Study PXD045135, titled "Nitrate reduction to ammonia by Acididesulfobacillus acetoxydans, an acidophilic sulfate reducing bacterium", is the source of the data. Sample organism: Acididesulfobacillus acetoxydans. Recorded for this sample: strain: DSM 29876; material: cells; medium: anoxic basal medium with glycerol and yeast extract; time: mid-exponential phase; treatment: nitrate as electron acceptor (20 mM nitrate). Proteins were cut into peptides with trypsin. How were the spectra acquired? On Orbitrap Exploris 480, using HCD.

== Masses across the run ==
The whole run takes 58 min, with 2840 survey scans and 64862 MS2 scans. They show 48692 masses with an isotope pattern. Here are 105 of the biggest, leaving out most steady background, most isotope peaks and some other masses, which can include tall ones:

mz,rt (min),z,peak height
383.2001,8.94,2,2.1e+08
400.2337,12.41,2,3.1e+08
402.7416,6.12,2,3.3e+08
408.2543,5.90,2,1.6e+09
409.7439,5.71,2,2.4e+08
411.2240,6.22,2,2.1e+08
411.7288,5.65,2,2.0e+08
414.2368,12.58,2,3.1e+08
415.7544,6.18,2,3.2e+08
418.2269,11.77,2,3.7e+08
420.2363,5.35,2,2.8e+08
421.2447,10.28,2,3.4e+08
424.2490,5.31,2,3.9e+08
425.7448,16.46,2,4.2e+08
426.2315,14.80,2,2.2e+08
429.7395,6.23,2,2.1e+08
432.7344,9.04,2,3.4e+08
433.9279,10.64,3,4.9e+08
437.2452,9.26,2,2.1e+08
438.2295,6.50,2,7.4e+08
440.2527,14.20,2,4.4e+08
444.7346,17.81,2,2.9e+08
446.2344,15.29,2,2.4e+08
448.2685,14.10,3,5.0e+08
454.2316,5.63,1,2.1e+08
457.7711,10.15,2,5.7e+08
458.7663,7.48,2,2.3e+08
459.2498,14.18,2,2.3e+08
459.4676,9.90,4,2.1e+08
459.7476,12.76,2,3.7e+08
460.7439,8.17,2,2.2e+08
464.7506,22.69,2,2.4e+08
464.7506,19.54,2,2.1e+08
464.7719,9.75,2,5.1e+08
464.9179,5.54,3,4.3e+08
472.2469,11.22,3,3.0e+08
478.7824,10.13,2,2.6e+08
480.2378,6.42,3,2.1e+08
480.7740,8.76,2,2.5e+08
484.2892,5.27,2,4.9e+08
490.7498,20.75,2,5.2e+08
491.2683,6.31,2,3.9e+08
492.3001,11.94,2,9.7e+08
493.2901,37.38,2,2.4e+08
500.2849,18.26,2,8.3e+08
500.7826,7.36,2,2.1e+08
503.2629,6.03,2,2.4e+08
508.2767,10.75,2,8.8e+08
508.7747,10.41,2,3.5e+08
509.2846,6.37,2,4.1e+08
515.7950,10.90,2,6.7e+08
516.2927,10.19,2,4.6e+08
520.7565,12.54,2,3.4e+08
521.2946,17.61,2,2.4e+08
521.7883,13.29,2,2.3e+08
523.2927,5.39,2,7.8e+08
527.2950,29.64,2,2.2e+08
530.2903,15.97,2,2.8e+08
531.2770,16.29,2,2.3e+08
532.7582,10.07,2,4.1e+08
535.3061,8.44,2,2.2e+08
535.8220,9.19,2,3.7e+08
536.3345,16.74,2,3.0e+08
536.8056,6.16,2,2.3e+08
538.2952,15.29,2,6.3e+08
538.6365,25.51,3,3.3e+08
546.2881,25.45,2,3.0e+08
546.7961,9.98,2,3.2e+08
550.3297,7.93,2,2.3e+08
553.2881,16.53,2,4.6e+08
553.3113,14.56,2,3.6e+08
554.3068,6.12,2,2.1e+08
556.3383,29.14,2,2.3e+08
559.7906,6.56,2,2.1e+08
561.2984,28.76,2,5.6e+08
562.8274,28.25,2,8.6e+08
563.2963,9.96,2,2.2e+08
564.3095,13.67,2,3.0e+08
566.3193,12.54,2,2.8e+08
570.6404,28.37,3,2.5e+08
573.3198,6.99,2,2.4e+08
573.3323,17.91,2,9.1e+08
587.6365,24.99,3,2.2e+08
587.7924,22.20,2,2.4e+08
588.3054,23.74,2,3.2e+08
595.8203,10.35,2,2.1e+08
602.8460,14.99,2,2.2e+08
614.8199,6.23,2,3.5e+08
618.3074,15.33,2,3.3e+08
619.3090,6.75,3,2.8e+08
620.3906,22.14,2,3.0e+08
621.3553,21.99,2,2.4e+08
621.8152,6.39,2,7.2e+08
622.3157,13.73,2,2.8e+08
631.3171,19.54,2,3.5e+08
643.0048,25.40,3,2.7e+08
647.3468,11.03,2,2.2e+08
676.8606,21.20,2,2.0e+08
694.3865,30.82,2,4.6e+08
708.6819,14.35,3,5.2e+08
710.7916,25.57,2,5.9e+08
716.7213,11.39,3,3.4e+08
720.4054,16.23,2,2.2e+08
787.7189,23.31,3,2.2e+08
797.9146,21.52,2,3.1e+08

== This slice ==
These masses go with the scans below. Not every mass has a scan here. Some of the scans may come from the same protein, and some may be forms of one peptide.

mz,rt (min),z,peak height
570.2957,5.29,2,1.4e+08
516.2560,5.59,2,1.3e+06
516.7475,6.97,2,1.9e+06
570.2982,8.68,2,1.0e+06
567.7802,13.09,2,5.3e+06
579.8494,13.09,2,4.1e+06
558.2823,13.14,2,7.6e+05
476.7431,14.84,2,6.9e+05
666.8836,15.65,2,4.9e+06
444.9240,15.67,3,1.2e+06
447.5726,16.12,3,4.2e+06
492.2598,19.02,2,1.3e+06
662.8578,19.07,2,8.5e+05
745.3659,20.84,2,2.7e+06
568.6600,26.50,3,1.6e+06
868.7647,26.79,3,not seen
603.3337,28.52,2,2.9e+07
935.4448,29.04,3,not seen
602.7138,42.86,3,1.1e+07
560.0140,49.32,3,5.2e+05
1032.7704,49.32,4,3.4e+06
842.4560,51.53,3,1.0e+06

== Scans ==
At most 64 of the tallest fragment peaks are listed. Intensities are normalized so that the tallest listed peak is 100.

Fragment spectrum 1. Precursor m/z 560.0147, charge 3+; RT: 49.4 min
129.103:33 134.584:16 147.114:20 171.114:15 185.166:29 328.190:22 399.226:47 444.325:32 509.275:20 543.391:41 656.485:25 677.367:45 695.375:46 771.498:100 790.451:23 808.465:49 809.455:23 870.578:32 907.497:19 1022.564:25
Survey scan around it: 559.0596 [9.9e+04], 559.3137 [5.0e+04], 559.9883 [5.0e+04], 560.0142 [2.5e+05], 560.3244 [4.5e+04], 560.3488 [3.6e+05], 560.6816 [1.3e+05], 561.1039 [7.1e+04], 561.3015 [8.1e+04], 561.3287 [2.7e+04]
Interpretation: VPTPNVSLVDLVAILK
Conf.: highly likely, 95%
Protein: Glyceraldehyde-3-phosphate dehydrogenase (DEACI_2591, A0A8S0X5T8)
Fragment annotation: 147.114 y1 +K, 444.325 y4 +AIL, 543.391 y5 +V, 656.485 y6 +L, 771.498 y7 +D, 870.578 y8 +V, 509.275 b5, 695.375 b7 +VS, 808.465 b8 +L, 1022.564 b10 +VD, 129.103 y1-18, 677.367 b7-18, 790.451 b8-18, 171.114 int(VA), 328.190 int(LVD), 399.226 int(DLVA)

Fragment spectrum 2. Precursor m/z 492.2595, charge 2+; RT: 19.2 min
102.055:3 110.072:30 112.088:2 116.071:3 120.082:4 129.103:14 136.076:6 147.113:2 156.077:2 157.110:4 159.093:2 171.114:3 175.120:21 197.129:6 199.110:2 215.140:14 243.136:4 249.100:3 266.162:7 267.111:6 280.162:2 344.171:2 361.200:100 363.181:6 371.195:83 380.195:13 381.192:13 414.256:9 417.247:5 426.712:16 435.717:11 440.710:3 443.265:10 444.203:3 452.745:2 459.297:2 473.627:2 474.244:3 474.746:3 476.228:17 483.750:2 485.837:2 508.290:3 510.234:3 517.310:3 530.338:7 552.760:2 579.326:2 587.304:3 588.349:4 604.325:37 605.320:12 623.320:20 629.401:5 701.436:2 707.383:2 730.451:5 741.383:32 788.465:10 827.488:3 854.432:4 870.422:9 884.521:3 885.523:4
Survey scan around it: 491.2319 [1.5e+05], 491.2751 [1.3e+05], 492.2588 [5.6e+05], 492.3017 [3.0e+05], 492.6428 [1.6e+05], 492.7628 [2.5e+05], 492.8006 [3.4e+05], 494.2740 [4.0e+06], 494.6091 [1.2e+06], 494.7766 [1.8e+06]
Interpretation: LEHKDWR
Conf.: almost certain, 99%
Protein: Glyceraldehyde-3-phosphate dehydrogenase (DEACI_2591, A0A8S0X5T8)
Fragment annotation: 175.120 y1 +R, 361.200 y2 +W, 476.228 y3 +D, 604.325 y4 +K, 741.383 y5 +H, 371.195 y5^2, 870.422 y6 +E, 435.717 y6^2, 243.136 b2 +LE, 380.195 b3 +H, 508.290 b4 +K, 623.320 b5 +D, 157.110 y1-18, 344.171 y2-17, 426.712 y6-18^2, 215.140 a2, 483.750 prec-17^2, 249.100 int(EH-18), 266.162 int(HK), 267.111 int(EH), 381.192 int(HKD), 510.234 int(EHKD), 102.055 imm E, 110.072 imm H, 112.088 imm R-17, 159.093 imm W

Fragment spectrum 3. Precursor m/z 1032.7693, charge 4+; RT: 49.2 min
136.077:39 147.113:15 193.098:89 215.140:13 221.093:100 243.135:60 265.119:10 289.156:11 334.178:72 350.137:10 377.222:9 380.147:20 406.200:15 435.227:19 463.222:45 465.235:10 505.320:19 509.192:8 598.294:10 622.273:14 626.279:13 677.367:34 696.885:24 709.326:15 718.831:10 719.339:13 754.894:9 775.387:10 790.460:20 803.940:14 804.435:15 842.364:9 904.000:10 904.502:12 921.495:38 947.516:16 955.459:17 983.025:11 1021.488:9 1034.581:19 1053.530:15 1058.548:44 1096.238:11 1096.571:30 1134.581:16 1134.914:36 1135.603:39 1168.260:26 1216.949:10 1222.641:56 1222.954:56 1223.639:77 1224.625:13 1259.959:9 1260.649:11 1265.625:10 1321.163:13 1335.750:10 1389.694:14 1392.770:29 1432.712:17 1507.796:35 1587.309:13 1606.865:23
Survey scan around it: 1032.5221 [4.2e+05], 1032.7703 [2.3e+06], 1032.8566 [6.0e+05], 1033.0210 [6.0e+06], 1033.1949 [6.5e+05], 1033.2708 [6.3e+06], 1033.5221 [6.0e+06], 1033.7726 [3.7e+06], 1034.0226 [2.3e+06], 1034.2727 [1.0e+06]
Interpretation: GYLEYTDLPLVSHDFNGNQASSIVDGLSTIMLGDKMVK
Conf.: almost certain, 99%
Protein: Glyceraldehyde-3-phosphate dehydrogenase (DEACI_2591, A0A8S0X5T8)
Fragment annotation: 147.113 y1 +K, 377.222 y3 +MV, 505.320 y4 +K, 677.367 y6 +GD, 790.460 y7 +L, 921.495 y8 +M, 1034.581 y9 +I, 1222.641 y11 +ST, 1335.750 y12 +L, 1392.770 y13 +G, 696.885 y13^2, 1507.796 y14 +D, 1606.865 y15 +V, 803.940 y15^2, 904.000 y17^2 +SI, 947.516 y18^2 +S, 983.025 y19^2 +A, 1432.712 y27^2, 1587.309 y30^2 +PLV, 1058.548 y30^3, 1096.238 y31^3 +L, 1134.581 y32^3 +D, 1168.260 y33^3 +T, 1265.625 y35^3 +EY, 221.093 b2 +GY, 334.178 b3 +L, 463.222 b4 +E, 626.279 b5 +Y, 842.364 b7 +TD, 955.459 b8 +L, 709.326 b6-18, 193.098 a2, 435.227 a4, 598.294 a5, 215.140 int(TI), 243.135 int(LE), 265.119 int(YT), 380.147 int(YTD), 406.200 int(YLE), 509.192 int(EYTD), 136.077 imm Y, 804.435 y15^2 isotope, 904.502 y17^2 isotope, 1096.571 y31^3 isotope, 1134.914 y32^3 isotope, 1223.639 y11 isotope

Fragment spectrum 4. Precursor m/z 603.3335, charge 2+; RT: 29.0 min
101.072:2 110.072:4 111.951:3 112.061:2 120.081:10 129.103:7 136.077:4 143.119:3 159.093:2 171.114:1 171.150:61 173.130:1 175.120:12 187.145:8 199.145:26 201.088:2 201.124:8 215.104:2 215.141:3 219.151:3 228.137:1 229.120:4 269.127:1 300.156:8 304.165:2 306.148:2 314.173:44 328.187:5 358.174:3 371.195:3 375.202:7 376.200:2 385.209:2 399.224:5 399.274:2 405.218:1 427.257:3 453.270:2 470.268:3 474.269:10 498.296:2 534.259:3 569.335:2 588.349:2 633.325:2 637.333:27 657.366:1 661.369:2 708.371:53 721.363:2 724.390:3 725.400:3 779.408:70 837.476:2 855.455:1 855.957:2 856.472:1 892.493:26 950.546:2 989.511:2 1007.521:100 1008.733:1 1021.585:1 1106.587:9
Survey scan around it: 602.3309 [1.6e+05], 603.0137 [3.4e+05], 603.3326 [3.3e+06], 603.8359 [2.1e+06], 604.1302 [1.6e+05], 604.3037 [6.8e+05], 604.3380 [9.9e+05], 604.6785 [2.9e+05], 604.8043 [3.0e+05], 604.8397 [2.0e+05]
Interpretation: VVDLAAYVAER
Conf.: almost certain, 99%
Protein: Glyceraldehyde-3-phosphate dehydrogenase (DEACI_2591, A0A8S0X5T8)
Fragment annotation: 175.120 y1 +R, 304.165 y2 +E, 375.202 y3 +A, 474.269 y4 +V, 637.333 y5 +Y, 708.371 y6 +A, 779.408 y7 +A, 892.493 y8 +L, 1007.521 y9 +D, 1106.587 y10 +V, 199.145 b2 +VV, 314.173 b3 +D, 427.257 b4 +L, 498.296 b5 +A, 569.335 b6 +A, 358.174 y3-17, 989.511 y9-18, 171.150 a2, 143.119 int(VA-28), 171.114 int(VA), 201.088 int(AE), 201.124 int(DL-28), 215.104 int(VD), 229.120 int(DL), 300.156 int(DLA), 306.148 int(AAY), 328.187 int(VDL), 371.195 int(DLAA), 399.224 int(VDLA), 405.218 int(AAYV), 136.077 imm Y

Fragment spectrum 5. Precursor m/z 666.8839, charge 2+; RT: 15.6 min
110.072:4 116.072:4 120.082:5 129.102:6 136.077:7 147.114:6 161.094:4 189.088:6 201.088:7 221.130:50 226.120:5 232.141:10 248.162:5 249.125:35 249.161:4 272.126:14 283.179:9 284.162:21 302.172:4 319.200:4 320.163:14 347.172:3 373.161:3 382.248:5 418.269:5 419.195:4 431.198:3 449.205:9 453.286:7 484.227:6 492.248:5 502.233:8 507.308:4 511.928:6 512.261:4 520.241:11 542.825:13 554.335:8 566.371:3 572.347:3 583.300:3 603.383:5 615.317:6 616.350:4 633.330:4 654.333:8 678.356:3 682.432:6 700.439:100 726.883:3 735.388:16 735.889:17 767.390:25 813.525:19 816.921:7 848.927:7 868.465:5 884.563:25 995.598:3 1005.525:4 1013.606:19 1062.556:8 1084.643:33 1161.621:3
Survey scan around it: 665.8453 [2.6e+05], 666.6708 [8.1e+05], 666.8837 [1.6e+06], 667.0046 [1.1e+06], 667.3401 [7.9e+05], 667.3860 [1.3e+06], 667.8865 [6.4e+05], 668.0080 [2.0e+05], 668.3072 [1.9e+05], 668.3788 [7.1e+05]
Interpretation: TFAEALPGKVATK
Conf.: almost certain, 99%
Protein: HD/PDEase domain protein (DEACI_2523, A0A8S0VXF6)
Fragment annotation: 147.114 y1 +K, 248.162 y2 +T, 319.200 y3 +A, 418.269 y4 +V, 603.383 y6 +GK, 700.439 y7 +P, 813.525 y8 +L, 884.563 y9 +A, 1013.606 y10 +E, 507.308 y10^2, 1084.643 y11 +A, 542.825 y11^2, 249.125 b2 +TF, 320.163 b3 +A, 449.205 b4 +E, 520.241 b5 +A, 633.330 b6 +L, 129.102 y1-18, 302.172 y3-17, 682.432 y7-18, 995.598 y10-18, 431.198 b4-18, 502.233 b5-18, 615.317 b6-18, 221.130 a2, 492.248 a5, 201.088 int(AE), 272.126 int(AEA), 283.179 int(PGK), 382.248 int(PGKV), 419.195 int(FAEA), 453.286 int(PGKVA), 554.335 int(PGKVAT), 120.082 imm F
Another precursor seems to contribute: STIYPQM(ox)VGHTIAVHDGR/3 at m/z 666.67, with 189.088 b2, 232.141 y2, 347.172 y3, 484.227 y4, 583.300 y5, 654.333 y6, 868.465 y8, 1005.525 y9, 1062.556 y10, 1161.621 y11

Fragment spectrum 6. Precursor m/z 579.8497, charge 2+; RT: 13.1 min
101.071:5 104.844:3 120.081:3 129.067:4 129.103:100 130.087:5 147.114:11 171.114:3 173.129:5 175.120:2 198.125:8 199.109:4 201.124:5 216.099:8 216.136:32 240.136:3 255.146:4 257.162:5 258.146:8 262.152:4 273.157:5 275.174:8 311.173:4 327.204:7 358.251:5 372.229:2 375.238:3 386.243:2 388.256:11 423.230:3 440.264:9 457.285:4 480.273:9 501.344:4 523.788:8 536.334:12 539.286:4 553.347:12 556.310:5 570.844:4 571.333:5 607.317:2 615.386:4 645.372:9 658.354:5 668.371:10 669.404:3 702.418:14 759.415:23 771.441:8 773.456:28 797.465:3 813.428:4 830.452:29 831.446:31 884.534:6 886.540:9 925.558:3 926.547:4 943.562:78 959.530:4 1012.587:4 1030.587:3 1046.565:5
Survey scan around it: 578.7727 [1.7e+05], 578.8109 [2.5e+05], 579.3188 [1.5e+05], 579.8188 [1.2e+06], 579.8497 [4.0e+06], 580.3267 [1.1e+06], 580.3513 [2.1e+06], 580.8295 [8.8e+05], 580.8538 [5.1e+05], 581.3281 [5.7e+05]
Interpretation: SKGLASNILQK
Conf.: almost certain, 99%
Protein: HD/PDEase domain protein (DEACI_2523, A0A8S0VXF6)
Fragment annotation: 147.114 y1 +K, 275.174 y2 +Q, 388.256 y3 +L, 501.344 y4 +I, 615.386 y5 +N, 702.418 y6 +S, 773.456 y7 +A, 886.540 y8 +L, 943.562 y9 +G, 536.334 y10^2 +K, 216.136 b2 +SK, 273.157 b3 +G, 386.243 b4 +L, 457.285 b5 +A, 658.354 b7 +SN, 771.441 b8 +I, 884.534 b9 +L, 1012.587 b10 +Q, 129.103 y1-18, 130.087 y1-17, 257.162 y2-18, 258.146 y2-17, 925.558 y9-18, 926.547 y9-17, 198.125 b2-18, 199.109 b2-17, 255.146 b3-18, 570.844 prec-18^2, 571.333 prec-17^2, 171.114 int(GL), 101.071 imm Q
Another precursor seems to contribute: ISKYDLPAPR/2 at m/z 580.33, with 175.120 y1, 201.124 b2, 440.264 y4, 553.347 y5, 607.317 b5, 831.446 y7, 1046.565 y9

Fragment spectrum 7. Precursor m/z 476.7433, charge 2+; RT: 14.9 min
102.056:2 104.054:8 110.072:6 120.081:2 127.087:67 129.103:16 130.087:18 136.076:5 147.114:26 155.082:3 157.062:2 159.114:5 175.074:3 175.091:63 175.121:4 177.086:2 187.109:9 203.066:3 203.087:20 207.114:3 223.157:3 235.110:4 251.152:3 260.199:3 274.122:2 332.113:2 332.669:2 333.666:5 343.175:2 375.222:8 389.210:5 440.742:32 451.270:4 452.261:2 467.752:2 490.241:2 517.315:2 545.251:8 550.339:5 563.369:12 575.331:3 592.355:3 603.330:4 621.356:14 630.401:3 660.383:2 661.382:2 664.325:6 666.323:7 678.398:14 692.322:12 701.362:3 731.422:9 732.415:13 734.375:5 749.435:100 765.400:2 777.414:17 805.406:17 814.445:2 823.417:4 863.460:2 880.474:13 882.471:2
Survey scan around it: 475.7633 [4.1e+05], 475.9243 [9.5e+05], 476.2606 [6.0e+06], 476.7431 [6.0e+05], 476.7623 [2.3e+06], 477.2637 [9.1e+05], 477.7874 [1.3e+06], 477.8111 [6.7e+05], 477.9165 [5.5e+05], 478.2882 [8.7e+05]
Interpretation: SDEAVYLR
Conf.: highly likely, 90%
Protein: HD/PDEase domain protein (DEACI_2523, A0A8S0VXF6)
Fragment annotation: 175.121 y1 +R, 451.270 y3 +YL, 550.339 y4 +V, 203.066 b2 +SD, 332.113 b3 +E, 732.415 y6-18, 175.074 a2, 102.056 imm E, 136.076 imm Y
Another precursor seems to contribute: AMADRFLK/2 at m/z 476.26, with 147.114 y1, 203.087 b2, 260.199 y2, 274.122 b3, 545.251 b5, 563.369 y4, 678.398 y5, 692.322 b6, 749.435 y6, 805.406 b7, 880.474 y7

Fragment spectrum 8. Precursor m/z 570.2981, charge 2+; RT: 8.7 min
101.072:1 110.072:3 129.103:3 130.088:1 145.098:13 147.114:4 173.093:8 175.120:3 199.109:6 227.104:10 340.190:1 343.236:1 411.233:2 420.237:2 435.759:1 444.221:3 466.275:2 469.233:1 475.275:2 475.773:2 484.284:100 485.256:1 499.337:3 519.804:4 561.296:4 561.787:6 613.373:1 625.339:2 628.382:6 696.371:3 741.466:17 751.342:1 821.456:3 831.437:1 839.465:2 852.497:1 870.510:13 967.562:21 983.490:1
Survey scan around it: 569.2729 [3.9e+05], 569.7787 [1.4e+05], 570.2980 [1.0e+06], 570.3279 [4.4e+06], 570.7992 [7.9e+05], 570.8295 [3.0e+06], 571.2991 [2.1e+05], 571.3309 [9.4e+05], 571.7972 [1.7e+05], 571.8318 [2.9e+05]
Interpretation: EGASQHLAAGAK
Conf.: about even, 60%
Protein: Glyceraldehyde-3-phosphate dehydrogenase (DEACI_2591, A0A8S0X5T8), if the peptide is right
Fragment annotation: 147.114 y1 +K, 129.103 y1-18, 130.088 y1-17, 561.296 prec-18^2, 561.787 prec-17^2, 101.072 imm Q, 110.072 imm H
Another precursor seems to contribute: TAPEIERPVK/2 at m/z 570.33, with 173.093 b2, 343.236 y3, 499.337 y4, 628.382 y5, 741.466 y6, 870.510 y7, 967.562 y8

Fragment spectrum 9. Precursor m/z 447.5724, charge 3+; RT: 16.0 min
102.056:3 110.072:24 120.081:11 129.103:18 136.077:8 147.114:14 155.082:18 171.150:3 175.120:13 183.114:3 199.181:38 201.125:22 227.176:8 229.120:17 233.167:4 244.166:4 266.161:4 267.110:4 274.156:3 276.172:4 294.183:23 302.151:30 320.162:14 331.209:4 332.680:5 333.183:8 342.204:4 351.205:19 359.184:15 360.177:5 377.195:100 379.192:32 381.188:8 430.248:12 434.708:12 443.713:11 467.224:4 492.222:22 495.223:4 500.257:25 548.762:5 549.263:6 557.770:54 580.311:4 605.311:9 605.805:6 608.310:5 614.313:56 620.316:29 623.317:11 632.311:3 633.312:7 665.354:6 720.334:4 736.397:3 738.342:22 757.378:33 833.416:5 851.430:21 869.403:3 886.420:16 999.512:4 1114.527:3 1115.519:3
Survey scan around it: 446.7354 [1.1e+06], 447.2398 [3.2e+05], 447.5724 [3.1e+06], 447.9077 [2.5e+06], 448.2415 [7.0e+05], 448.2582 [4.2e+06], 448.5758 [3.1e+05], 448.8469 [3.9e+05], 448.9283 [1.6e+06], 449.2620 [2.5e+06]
Interpretation: ILDLEHKDW(ox)R
Conf.: highly likely, 90%
Protein: Glyceraldehyde-3-phosphate dehydrogenase (DEACI_2591, A0A8S0X5T8)
Fragment annotation: 175.120 y1 +R, 377.195 y2 +W(ox), 492.222 y3 +D, 620.316 y4 +K, 757.378 y5 +H, 379.192 y5^2, 886.420 y6 +E, 443.713 y6^2, 999.512 y7 +L, 500.257 y7^2, 1114.527 y8 +D, 557.770 y8^2, 614.313 y9^2 +L, 227.176 b2 +IL, 342.204 b3 +D, 359.184 y2-18, 302.151 y4-17^2, 434.708 y6-18^2, 548.762 y8-18^2, 605.311 y9-18^2, 605.805 y9-17^2, 199.181 a2, 201.125 int(LD-28), 229.120 int(LD), 266.161 int(HK), 267.110 int(EH), 381.188 int(HKD), 495.223 int(DLEH), 102.056 imm E, 110.072 imm H, 549.263 y8-18^2 isotope

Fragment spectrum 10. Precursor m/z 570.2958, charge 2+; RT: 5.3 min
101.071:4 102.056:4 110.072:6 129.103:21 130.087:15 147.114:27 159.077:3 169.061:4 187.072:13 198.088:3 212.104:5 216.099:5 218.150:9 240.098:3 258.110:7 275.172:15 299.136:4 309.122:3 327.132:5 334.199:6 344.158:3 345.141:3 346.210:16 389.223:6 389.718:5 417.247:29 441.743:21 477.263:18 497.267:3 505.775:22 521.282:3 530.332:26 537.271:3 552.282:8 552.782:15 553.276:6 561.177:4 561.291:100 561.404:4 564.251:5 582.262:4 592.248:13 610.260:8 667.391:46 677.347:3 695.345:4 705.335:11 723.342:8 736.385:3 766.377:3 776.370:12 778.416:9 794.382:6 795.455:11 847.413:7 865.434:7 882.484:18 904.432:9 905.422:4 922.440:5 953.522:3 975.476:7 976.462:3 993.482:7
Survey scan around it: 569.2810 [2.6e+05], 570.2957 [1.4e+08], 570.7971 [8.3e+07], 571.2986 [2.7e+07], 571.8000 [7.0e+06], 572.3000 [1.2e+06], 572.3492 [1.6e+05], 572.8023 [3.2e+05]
Interpretation: EGASQHLAAGAK
Conf.: almost certain, 99%
Protein: Glyceraldehyde-3-phosphate dehydrogenase (DEACI_2591, A0A8S0X5T8)
Fragment annotation: 147.114 y1 +K, 218.150 y2 +A, 275.172 y3 +G, 346.210 y4 +A, 417.247 y5 +A, 530.332 y6 +L, 667.391 y7 +H, 334.199 y7^2, 795.455 y8 +Q, 882.484 y9 +S, 441.743 y9^2, 953.522 y10 +A, 477.263 y10^2, 505.775 y11^2 +G, 187.072 b2 +EG, 258.110 b3 +A, 345.141 b4 +S, 610.260 b6 +QH, 723.342 b7 +L, 794.382 b8 +A, 922.440 b10 +AG, 993.482 b11 +A, 129.103 y1-18, 130.087 y1-17, 778.416 y8-17, 389.718 y8-17^2, 169.061 b2-18, 240.098 b3-18, 327.132 b4-18, 592.248 b6-18, 705.335 b7-18, 776.370 b8-18, 847.413 b9-18, 904.432 b10-18, 905.422 b10-17, 975.476 b11-18, 102.056 a1, 159.077 a2, 582.262 a6, 695.345 a7, 561.291 prec-18^2, 198.088 int(SQ-18), 216.099 int(SQ), 344.158 int(GASQ), 101.071 imm Q, 110.072 imm H

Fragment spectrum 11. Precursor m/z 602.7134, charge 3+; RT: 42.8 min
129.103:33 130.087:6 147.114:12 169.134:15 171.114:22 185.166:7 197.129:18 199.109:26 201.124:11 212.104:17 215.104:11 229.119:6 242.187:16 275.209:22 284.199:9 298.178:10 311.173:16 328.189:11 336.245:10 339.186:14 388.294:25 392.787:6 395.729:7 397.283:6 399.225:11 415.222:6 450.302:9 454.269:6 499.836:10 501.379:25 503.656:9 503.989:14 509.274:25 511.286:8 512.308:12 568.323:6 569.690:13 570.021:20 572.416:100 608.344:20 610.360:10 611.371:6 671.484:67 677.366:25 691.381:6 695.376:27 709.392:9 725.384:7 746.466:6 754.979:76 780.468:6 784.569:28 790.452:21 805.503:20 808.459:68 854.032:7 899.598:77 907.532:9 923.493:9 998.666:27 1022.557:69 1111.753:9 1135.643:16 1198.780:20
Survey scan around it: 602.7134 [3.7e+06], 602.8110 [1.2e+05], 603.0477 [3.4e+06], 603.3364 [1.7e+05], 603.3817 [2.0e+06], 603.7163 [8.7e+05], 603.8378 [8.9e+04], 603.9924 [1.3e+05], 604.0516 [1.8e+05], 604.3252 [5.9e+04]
Relative to scan 1, this peptide measures about 128.10 Da heavier. Recurring here: scan 1's b5, b7, b8, b10 and y1. Shifted by that mass: that scan's y4 to 572.416 (y5 here), y5 to 671.484 (y6 here), y6 to 784.569 (y7 here), y7 to 899.598 (y8 here), y8 to 998.666 (y9 here).
Interpretation: VPTPNVSLVDLVAILKK
Conf.: almost certain, 99%
Protein: Glyceraldehyde-3-phosphate dehydrogenase (DEACI_2591, A0A8S0X5T8)
Fragment annotation: 147.114 y1 +K, 275.209 y2 +K, 388.294 y3 +L, 501.379 y4 +I, 572.416 y5 +A, 671.484 y6 +V, 336.245 y6^2, 784.569 y7 +L, 392.787 y7^2, 899.598 y8 +D, 450.302 y8^2, 998.666 y9 +V, 499.836 y9^2, 1111.753 y10 +L, 1198.780 y11 +S, 754.979 y14^2 +PNV, 503.656 y14^3, 805.503 y15^2 +T, 854.032 y16^2 +P, 569.690 y16^3, 197.129 b2 +VP, 298.178 b3 +T, 509.274 b5 +PN, 608.344 b6 +V, 695.376 b7 +S, 808.459 b8 +L, 907.532 b9 +V, 1022.557 b10 +D, 1135.643 b11 +L, 129.103 y1-18, 130.087 y1-17, 746.466 y14-17^2, 677.366 b7-18, 790.452 b8-18, 169.134 a2, 780.468 a8, 171.114 int(VA), 199.109 int(PT), 201.124 int(SL), 212.104 int(PN), 215.104 int(VD), 229.119 int(DL), 242.187 int(LK), 284.199 int(LVA), 311.173 int(PNV), 328.189 int(LVD), 397.283 int(LVAI), 399.225 int(DLVA), 415.222 int(SLVD), 610.360 int(PNVSLV), 503.989 y14^3 isotope, 570.021 y16^3 isotope

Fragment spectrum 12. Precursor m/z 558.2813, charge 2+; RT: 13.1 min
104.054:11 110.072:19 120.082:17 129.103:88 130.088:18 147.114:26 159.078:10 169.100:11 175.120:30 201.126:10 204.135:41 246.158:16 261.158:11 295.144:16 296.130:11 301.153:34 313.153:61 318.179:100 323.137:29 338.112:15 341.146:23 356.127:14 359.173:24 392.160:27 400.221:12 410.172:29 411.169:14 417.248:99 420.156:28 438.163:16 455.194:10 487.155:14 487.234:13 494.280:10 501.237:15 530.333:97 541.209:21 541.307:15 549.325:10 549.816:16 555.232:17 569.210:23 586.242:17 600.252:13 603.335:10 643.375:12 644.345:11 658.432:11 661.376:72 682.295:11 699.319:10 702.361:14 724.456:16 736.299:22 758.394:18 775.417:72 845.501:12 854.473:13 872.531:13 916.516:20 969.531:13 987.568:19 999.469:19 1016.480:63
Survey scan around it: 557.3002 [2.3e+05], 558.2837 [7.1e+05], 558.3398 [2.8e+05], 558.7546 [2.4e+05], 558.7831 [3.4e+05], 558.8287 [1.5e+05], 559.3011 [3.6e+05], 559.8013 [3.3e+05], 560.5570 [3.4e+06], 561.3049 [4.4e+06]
Interpretation: VD(-h2o)GSNMIVNGK
Conf.: about even, 55%
Could also be: VDGS(-h2o)NMIVNGK [less likely, 35%]
Localization is not certain.
Protein: Glyceraldehyde-3-phosphate dehydrogenase (DEACI_2591, A0A8S0X5T8)
Fragment annotation for the first candidate: 147.114 y1 +K, 204.135 y2 +G, 318.179 y3 +N, 417.248 y4 +V, 530.333 y5 +I, 661.376 y6 +M, 775.417 y7 +N, 1016.480 y10 +D(-h2o)GS, 341.146 b4, 455.194 b5 +N, 699.319 b7 +MI, 129.103 y1-18, 130.088 y1-17, 301.153 y3-17, 400.221 y4-17, 644.345 y6-17, 758.394 y7-17, 999.469 y10-17, 323.137 b4-18, 438.163 b5-17, 569.210 b6-17, 682.295 b7-17, 169.100 a2, 313.153 a4, 104.054 imm M

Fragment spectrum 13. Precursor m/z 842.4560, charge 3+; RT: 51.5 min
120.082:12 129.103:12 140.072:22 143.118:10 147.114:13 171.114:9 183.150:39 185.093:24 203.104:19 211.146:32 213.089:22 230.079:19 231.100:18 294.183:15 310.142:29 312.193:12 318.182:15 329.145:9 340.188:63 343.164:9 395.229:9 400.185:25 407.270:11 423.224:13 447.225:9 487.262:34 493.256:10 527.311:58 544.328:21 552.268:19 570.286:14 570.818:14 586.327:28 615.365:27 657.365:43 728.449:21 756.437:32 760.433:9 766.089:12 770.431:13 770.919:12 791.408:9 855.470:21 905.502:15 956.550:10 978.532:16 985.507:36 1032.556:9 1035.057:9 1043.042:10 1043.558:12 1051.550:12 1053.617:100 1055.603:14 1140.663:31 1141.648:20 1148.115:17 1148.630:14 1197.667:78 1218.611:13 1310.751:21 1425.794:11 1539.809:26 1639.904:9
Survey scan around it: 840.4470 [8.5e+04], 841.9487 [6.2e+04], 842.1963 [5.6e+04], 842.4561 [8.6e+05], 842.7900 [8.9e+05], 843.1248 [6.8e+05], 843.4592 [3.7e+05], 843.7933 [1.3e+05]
Interpretation: ETPLEFVAVNDLGSPDLLAHLFK
Conf.: almost certain, 99%
Protein: Glyceraldehyde-3-phosphate dehydrogenase (DEACI_2591, A0A8S0X5T8)
Fragment annotation: 147.114 y1 +K, 294.183 y2 +F, 407.270 y3 +L, 544.328 y4 +H, 615.365 y5 +A, 728.449 y6 +L, 956.550 y8 +DL, 1053.617 y9 +P, 527.311 y9^2, 1140.663 y10 +S, 570.818 y10^2, 1197.667 y11 +G, 1310.751 y12 +L, 1425.794 y13 +D, 1539.809 y14 +N, 770.431 y14^2, 855.470 y16^2 +AV, 978.532 y18^2 +FV, 1043.042 y19^2 +E, 1148.115 y21^2 +PL, 231.100 b2 +ET, 570.286 b5 +PLE, 129.103 y1-18, 213.089 b2-18, 310.142 b3-18, 423.224 b4-18, 552.268 b5-18, 1051.550 b20-17^2, 203.104 a2, 143.118 int(VA-28), 171.114 int(VA), 183.150 int(PL-28), 185.093 int(SP), 211.146 int(PL), 230.079 int(ND), 312.193 int(TPL), 318.182 int(FVA), 329.145 int(VND), 340.188 int(PLE), 343.164 int(NDL), 400.185 int(AVND), 447.225 int(EFVA), 586.327 int(PLEFV), 657.365 int(PLEFVA), 120.082 imm F

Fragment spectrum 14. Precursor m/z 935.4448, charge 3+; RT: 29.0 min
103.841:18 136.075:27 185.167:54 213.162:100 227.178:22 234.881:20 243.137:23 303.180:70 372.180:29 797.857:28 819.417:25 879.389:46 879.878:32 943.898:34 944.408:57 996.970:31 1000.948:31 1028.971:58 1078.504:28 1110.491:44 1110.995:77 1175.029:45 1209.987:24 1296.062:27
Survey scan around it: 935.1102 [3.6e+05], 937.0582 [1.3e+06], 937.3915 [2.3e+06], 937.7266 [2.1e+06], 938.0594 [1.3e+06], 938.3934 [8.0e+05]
Interpretation: VLLEEYGIEYGMM(ox)TTTHSVTNDQR selected as M+1
Conf.: about even, 45%
Could also be: VLLEEYGIEYGM(ox)MTTTHSVTNDQR selected as M+1 [less likely, 35%]; VLLEEYGIEYGMMTTTH(ox)SVTNDQR selected as M+1 [less likely, 5%]
Localization is not certain.
Protein: Glyceraldehyde-3-phosphate dehydrogenase (DEACI_2591, A0A8S0X5T8)
Fragment annotation for the first candidate: 303.180 y2 +QR, 819.417 y7, 797.857 y14^2, 879.389 y15^2 +Y, 943.898 y16^2 +E, 1028.971 y18^2 +GI, 1110.491 y19^2 +Y, 1175.029 y20^2 +E, 1296.062 y22^2 +LE, 213.162 b2 +VL, 996.970 y18-64^2, 1078.504 y19-64^2, 185.167 a2, 227.178 int(LL), 243.137 int(LE), 372.180 int(LEE), 136.075 imm Y, 944.408 y16^2 isotope, 1110.995 y19^2 isotope

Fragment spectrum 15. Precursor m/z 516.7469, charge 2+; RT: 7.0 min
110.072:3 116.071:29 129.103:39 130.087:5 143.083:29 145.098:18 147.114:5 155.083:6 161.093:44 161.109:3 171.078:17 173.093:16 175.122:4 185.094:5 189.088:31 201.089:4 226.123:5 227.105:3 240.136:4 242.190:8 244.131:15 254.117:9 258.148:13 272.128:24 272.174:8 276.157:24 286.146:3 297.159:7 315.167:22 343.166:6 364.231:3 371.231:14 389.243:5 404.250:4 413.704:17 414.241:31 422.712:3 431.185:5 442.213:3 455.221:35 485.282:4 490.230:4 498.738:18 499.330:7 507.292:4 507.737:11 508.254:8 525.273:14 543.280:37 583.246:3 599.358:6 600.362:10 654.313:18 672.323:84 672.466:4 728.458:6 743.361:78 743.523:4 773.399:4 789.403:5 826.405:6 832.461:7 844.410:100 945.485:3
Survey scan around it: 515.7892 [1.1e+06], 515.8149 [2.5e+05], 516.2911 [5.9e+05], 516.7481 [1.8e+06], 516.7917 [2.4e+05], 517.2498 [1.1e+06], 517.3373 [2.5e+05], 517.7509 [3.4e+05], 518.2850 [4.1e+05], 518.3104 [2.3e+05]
Interpretation: STTAEEVN(-nh3)AK
Conf.: more likely than not, 65%
Could also be: STTAEEVAN(-nh3)K [less likely, 5%]
These differ by one swap of neighbours.
Protein: Glyceraldehyde-3-phosphate dehydrogenase (DEACI_2591, A0A8S0X5T8), if the peptide is right
Fragment annotation for the first candidate: 147.114 y1 +K, 315.167 y3 +N(-nh3)A, 414.241 y4 +V, 543.280 y5 +E, 672.323 y6 +E, 743.361 y7 +A, 844.410 y8 +T, 422.712 y8^2, 189.088 b2 +ST, 129.103 y1-18, 130.087 y1-17, 297.159 y3-18, 525.273 y5-18, 654.313 y6-18, 826.405 y8-18, 413.704 y8-18^2, 171.078 b2-18, 272.128 b3-18, 343.166 b4-18, 161.093 a2, 507.737 prec-18^2, 145.098 int(TA-28), 155.083 int(TA-18), 173.093 int(TA), 201.089 int(AE)

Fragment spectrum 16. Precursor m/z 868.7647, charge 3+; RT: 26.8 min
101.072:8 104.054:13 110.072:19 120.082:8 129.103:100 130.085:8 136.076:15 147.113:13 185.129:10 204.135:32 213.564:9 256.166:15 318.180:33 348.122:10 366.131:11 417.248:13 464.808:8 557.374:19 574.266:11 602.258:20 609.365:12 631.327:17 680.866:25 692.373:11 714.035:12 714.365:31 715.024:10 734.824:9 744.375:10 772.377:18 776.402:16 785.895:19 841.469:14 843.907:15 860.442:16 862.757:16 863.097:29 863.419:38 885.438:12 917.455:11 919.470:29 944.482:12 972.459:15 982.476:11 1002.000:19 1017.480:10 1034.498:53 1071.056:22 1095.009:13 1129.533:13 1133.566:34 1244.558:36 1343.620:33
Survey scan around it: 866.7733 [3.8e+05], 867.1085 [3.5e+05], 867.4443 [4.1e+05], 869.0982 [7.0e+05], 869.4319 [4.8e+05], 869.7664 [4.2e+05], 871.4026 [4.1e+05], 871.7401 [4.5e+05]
Interpretation: YDSVHGILEDDVKVDGSNMIVNGK
Conf.: almost certain, 99%
Protein: Glyceraldehyde-3-phosphate dehydrogenase (DEACI_2591, A0A8S0X5T8)
Fragment annotation: 147.113 y1 +K, 204.135 y2 +G, 318.180 y3 +N, 417.248 y4 +V, 919.470 y9, 1034.498 y10 +D, 1133.566 y11 +V, 631.327 y12^2 +K, 680.866 y13^2 +V, 366.131 b3 +YDS, 602.258 b5 +VH, 1129.533 b10, 1244.558 b11 +D, 1343.620 b12 +V, 785.895 b14^2 +KV, 972.459 b18^2, 129.103 y1-18, 130.085 y1-17, 1017.480 y10-17, 348.122 b3-18, 574.266 a5, 862.757 prec-18^3, 863.097 prec-17^3, 104.054 imm M, 110.072 imm H, 136.076 imm Y

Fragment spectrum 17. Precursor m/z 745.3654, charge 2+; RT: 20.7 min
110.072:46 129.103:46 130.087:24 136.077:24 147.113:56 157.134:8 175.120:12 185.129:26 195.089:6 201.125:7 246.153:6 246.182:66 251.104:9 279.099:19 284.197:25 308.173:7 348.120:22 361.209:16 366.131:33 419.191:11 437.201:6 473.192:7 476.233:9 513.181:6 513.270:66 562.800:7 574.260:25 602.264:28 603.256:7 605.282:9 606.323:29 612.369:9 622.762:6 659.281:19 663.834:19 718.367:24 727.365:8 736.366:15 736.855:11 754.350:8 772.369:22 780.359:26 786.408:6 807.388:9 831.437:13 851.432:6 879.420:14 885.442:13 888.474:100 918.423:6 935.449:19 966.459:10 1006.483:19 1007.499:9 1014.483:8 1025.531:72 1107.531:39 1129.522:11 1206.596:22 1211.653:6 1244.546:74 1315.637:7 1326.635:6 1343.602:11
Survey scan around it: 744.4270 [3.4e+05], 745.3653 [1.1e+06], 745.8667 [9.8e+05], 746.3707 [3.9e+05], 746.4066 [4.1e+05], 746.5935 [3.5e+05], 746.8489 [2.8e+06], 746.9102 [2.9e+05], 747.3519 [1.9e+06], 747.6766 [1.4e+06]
Relative to scan 16, this peptide measures about 1114.56 Da lighter. Recurring here: scan 16's b3, b5, b10, b11, b12 and y1.
Interpretation: YDSVHGILEDDVK
Conf.: almost certain, 99%
Protein: Glyceraldehyde-3-phosphate dehydrogenase (DEACI_2591, A0A8S0X5T8)
Fragment annotation: 147.113 y1 +K, 246.182 y2 +V, 361.209 y3 +D, 476.233 y4 +D, 605.282 y5 +E, 718.367 y6 +L, 831.437 y7 +I, 888.474 y8 +G, 1025.531 y9 +H, 513.270 y9^2, 562.800 y10^2 +V, 606.323 y11^2 +S, 663.834 y12^2 +D, 279.099 b2 +YD, 366.131 b3 +S, 602.264 b5 +VH, 659.281 b6 +G, 772.369 b7 +I, 885.442 b8 +L, 1014.483 b9 +E, 1129.522 b10 +D, 1244.546 b11 +D, 1343.602 b12 +V, 129.103 y1-18, 130.087 y1-17, 348.120 b3-18, 754.350 b7-18, 251.104 a2, 736.366 prec-18^2, 736.855 prec-17^2, 195.089 int(HG), 308.173 int(HGI), 473.192 int(LEDD), 110.072 imm H, 136.077 imm Y
Another precursor seems to contribute: ALVVTAQSDETISR/2 at m/z 745.40, with 175.120 y1, 185.129 b2, 284.197 b3, 807.388 y7, 935.449 y8, 1006.483 y9, 1107.531 y10, 1206.596 y11

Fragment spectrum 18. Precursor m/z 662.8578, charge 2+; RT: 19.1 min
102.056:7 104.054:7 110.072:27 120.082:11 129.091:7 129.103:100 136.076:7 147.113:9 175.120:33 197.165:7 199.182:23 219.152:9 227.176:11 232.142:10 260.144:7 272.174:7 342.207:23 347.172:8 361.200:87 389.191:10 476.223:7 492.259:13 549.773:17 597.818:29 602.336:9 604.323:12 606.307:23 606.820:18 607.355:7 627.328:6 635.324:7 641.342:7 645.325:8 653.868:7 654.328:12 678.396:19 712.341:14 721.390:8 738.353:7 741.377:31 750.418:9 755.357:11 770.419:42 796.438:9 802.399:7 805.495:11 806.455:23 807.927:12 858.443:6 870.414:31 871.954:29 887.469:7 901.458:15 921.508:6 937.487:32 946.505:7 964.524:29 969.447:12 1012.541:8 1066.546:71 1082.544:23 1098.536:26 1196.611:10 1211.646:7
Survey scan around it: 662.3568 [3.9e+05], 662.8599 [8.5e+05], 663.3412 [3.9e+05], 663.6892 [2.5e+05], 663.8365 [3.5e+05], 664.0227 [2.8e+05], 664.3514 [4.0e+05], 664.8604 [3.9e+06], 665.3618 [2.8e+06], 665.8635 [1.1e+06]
Compared with scan 9, the neutral mass is about 15.99 Da lighter. The peaks in common include that scan's b2, b3 and y1. Moved by the same mass: scan 9's y2 to 361.200, y3 to 476.223, y4 to 604.323, y5 to 741.377, y6 to 870.414.
Interpretation: ILDLEHKDWR
Conf.: almost certain, 99%
Protein: Glyceraldehyde-3-phosphate dehydrogenase (DEACI_2591, A0A8S0X5T8)
Fragment annotation: 175.120 y1 +R, 361.200 y2 +W, 476.223 y3 +D, 604.323 y4 +K, 741.377 y5 +H, 870.414 y6 +E, 492.259 y7^2 +L, 1098.536 y8 +D, 549.773 y8^2, 606.307 y9^2 +L, 227.176 b2 +IL, 342.207 b3 +D, 721.390 b6 +LEH, 964.524 b8 +KD, 946.505 b8-18, 199.182 a2, 102.056 imm E, 110.072 imm H
Another precursor seems to contribute: MKEMQAYIGVR/2 at m/z 663.34, with 260.144 b2, 607.355 y5, 678.396 y6, 806.455 y7, 1066.546 y9

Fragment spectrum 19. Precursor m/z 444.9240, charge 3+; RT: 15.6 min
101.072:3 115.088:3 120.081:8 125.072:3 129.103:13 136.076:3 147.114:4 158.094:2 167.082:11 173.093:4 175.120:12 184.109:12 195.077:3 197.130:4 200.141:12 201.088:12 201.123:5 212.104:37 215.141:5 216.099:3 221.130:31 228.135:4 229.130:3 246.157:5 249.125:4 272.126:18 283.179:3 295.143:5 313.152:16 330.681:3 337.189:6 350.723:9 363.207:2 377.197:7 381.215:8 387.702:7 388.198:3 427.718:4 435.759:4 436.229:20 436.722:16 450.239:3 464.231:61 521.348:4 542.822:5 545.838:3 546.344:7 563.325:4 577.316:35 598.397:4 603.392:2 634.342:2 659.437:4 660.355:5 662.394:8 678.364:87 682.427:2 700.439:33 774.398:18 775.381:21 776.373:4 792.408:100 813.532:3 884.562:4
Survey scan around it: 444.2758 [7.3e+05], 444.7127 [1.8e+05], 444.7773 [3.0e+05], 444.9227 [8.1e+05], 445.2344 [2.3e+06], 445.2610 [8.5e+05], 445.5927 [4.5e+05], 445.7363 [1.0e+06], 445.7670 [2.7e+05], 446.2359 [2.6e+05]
The same neutral mass as scan 5, in a different charge state and at about the same time. Shared peaks include that scan's b2, y1, y6, y7, y8, y9 and y11^2.
Interpretation: TFAEALPGKVATK
Conf.: highly likely, 90%
Protein: HD/PDEase domain protein (DEACI_2523, A0A8S0VXF6)
Fragment annotation: 147.114 y1 +K, 603.392 y6, 700.439 y7 +P, 350.723 y7^2, 813.532 y8 +L, 884.562 y9 +A, 542.822 y11^2 +AE, 249.125 b2 +TF, 129.103 y1-18, 201.123 y4-17^2, 682.427 y7-18, 221.130 a2, 120.081 imm F

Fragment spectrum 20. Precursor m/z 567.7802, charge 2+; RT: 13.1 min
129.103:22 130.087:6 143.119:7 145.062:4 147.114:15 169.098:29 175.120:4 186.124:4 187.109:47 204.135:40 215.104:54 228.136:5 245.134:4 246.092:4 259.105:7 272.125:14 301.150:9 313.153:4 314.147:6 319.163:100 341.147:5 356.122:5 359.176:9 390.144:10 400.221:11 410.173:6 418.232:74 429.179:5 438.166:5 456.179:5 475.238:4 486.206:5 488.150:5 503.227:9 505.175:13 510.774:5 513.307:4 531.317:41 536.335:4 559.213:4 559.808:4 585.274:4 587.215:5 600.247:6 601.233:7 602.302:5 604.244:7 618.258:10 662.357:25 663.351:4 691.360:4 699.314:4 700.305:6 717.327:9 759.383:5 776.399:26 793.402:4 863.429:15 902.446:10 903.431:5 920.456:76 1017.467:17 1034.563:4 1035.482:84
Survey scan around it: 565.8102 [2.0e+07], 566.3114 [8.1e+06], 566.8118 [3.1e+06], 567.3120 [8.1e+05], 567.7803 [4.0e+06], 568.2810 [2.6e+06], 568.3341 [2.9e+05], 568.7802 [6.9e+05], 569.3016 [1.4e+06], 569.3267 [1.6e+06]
Interpretation: VDGSNMIVN(deam)GK
Conf.: almost certain, 99%
Protein: Glyceraldehyde-3-phosphate dehydrogenase (DEACI_2591, A0A8S0X5T8)
Fragment annotation: 147.114 y1 +K, 204.135 y2 +G, 319.163 y3 +N(deam), 418.232 y4 +V, 531.317 y5 +I, 662.357 y6 +M, 776.399 y7 +N, 863.429 y8 +S, 920.456 y9 +G, 1035.482 y10 +D, 215.104 b2 +VD, 272.125 b3 +G, 604.244 b6 +SNM, 717.327 b7 +I, 129.103 y1-18, 130.087 y1-17, 186.124 y2-18, 301.150 y3-18, 400.221 y4-18, 902.446 y9-18, 903.431 y9-17, 1017.467 y10-18, 341.147 b4-18, 456.179 b5-17, 587.215 b6-17, 699.314 b7-18, 700.305 b7-17, 187.109 a2, 145.062 int(GS), 245.134 int(MI), 246.092 int(NM), 259.105 int(GSN), 359.176 int(NMI), 390.144 int(GSNM)

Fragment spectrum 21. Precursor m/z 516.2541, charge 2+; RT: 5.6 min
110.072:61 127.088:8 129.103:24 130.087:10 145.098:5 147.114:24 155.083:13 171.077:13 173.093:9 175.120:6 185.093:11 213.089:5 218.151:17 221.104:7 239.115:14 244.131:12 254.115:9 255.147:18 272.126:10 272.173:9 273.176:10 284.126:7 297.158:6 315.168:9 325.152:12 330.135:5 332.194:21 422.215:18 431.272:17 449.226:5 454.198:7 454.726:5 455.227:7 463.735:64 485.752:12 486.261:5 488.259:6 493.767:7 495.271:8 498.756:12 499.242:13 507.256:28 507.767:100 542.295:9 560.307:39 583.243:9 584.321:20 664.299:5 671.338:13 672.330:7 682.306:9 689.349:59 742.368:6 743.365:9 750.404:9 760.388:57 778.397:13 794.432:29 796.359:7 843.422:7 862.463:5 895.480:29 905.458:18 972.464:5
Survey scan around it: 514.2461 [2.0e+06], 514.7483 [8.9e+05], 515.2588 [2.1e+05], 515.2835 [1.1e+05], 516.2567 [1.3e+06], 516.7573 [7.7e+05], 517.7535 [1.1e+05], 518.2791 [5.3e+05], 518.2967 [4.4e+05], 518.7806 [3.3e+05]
Interpretation: STT(-h2o)AEEVNAK
Conf.: about even, 60%
Could also be: ST(-h2o)TAEEVNAK [less likely, 20%]; S(-h2o)TTAEEVNAK [less likely, 10%]
Localization is not certain.
Protein: Glyceraldehyde-3-phosphate dehydrogenase (DEACI_2591, A0A8S0X5T8)
Fragment annotation for the first candidate: 147.114 y1 +K, 218.151 y2 +A, 332.194 y3 +N, 560.307 y5 +EV, 689.349 y6 +E, 760.388 y7 +A, 843.422 y8 +T(-h2o), 422.215 y8^2, 272.126 b3 +STT(-h2o), 129.103 y1-18, 130.087 y1-17, 315.168 y3-17, 542.295 y5-18, 671.338 y6-18, 672.330 y6-17, 743.365 y7-17, 463.735 y9-18^2, 171.077 b2-18, 254.115 b3-18, 325.152 b4-18, 454.198 b5-18, 583.243 b6-18, 682.306 b7-18, 244.131 a3, 507.256 prec-18^2, 127.088 int(T(-h2o)A-28), 155.083 int(T(-h2o)A), 185.093 int(TT(-h2o)), 284.126 int(T(-h2o)AE)

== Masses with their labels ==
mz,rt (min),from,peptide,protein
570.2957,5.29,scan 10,EGASQHLAAGAK,Glyceraldehyde-3-phosphate dehydrogenase (A0A8S0X5T8)
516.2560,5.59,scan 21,STT(-h2o)AEEVNAK (site uncertain),Glyceraldehyde-3-phosphate dehydrogenase (A0A8S0X5T8)
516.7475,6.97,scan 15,STTAEEVN(-nh3)AK (uncertain),"Glyceraldehyde-3-phosphate dehydrogenase (A0A8S0X5T8), if the peptide is right"
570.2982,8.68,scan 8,EGASQHLAAGAK (uncertain),"Glyceraldehyde-3-phosphate dehydrogenase (A0A8S0X5T8), if the peptide is right"
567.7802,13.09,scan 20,VDGSNMIVN(deam)GK,Glyceraldehyde-3-phosphate dehydrogenase (A0A8S0X5T8)
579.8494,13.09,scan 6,SKGLASNILQK,HD/PDEase domain protein (A0A8S0VXF6)
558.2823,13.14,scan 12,VD(-h2o)GSNMIVNGK (site uncertain),Glyceraldehyde-3-phosphate dehydrogenase (A0A8S0X5T8)
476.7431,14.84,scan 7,SDEAVYLR,HD/PDEase domain protein (A0A8S0VXF6)
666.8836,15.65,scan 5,TFAEALPGKVATK,HD/PDEase domain protein (A0A8S0VXF6)
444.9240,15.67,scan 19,TFAEALPGKVATK,HD/PDEase domain protein (A0A8S0VXF6)
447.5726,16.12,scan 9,ILDLEHKDW(ox)R,Glyceraldehyde-3-phosphate dehydrogenase (A0A8S0X5T8)
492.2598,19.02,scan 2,LEHKDWR,Glyceraldehyde-3-phosphate dehydrogenase (A0A8S0X5T8)
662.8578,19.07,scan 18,ILDLEHKDWR,Glyceraldehyde-3-phosphate dehydrogenase (A0A8S0X5T8)
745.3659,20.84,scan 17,YDSVHGILEDDVK,Glyceraldehyde-3-phosphate dehydrogenase (A0A8S0X5T8)
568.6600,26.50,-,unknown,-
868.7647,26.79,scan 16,YDSVHGILEDDVKVDGSNMIVNGK,Glyceraldehyde-3-phosphate dehydrogenase (A0A8S0X5T8)
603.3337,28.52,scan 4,VVDLAAYVAER,Glyceraldehyde-3-phosphate dehydrogenase (A0A8S0X5T8)
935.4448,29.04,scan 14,VLLEEYGIEYGMM(ox)TTTHSVTNDQR selected as M+1 (site uncertain),Glyceraldehyde-3-phosphate dehydrogenase (A0A8S0X5T8)
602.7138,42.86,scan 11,VPTPNVSLVDLVAILKK,Glyceraldehyde-3-phosphate dehydrogenase (A0A8S0X5T8)
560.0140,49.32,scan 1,VPTPNVSLVDLVAILK,Glyceraldehyde-3-phosphate dehydrogenase (A0A8S0X5T8)
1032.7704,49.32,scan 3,GYLEYTDLPLVSHDFNGNQASSIVDGLSTIMLGDKMVK,Glyceraldehyde-3-phosphate dehydrogenase (A0A8S0X5T8)
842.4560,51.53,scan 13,ETPLEFVAVNDLGSPDLLAHLFK,Glyceraldehyde-3-phosphate dehydrogenase (A0A8S0X5T8)

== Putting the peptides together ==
- Scans 1, 2, 3, 4, 9, 10, 11, 12, 13, 14, 16, 17, 18, 20 and 21: 13 peptides of Glyceraldehyde-3-phosphate dehydrogenase (DEACI_2591, A0A8S0X5T8). These scans cover residues 25-71, 105-116, 164-197, 235-261, 272-309 and 324-334 of its 336 residues. Scans 8 and 15 may belong here too.
- Scans 5, 6, 7 and 19: 3 peptides of HD/PDEase domain protein (DEACI_2523, A0A8S0VXF6). These scans cover residues 72-82, 109-116 and 154-166 of its 196 residues.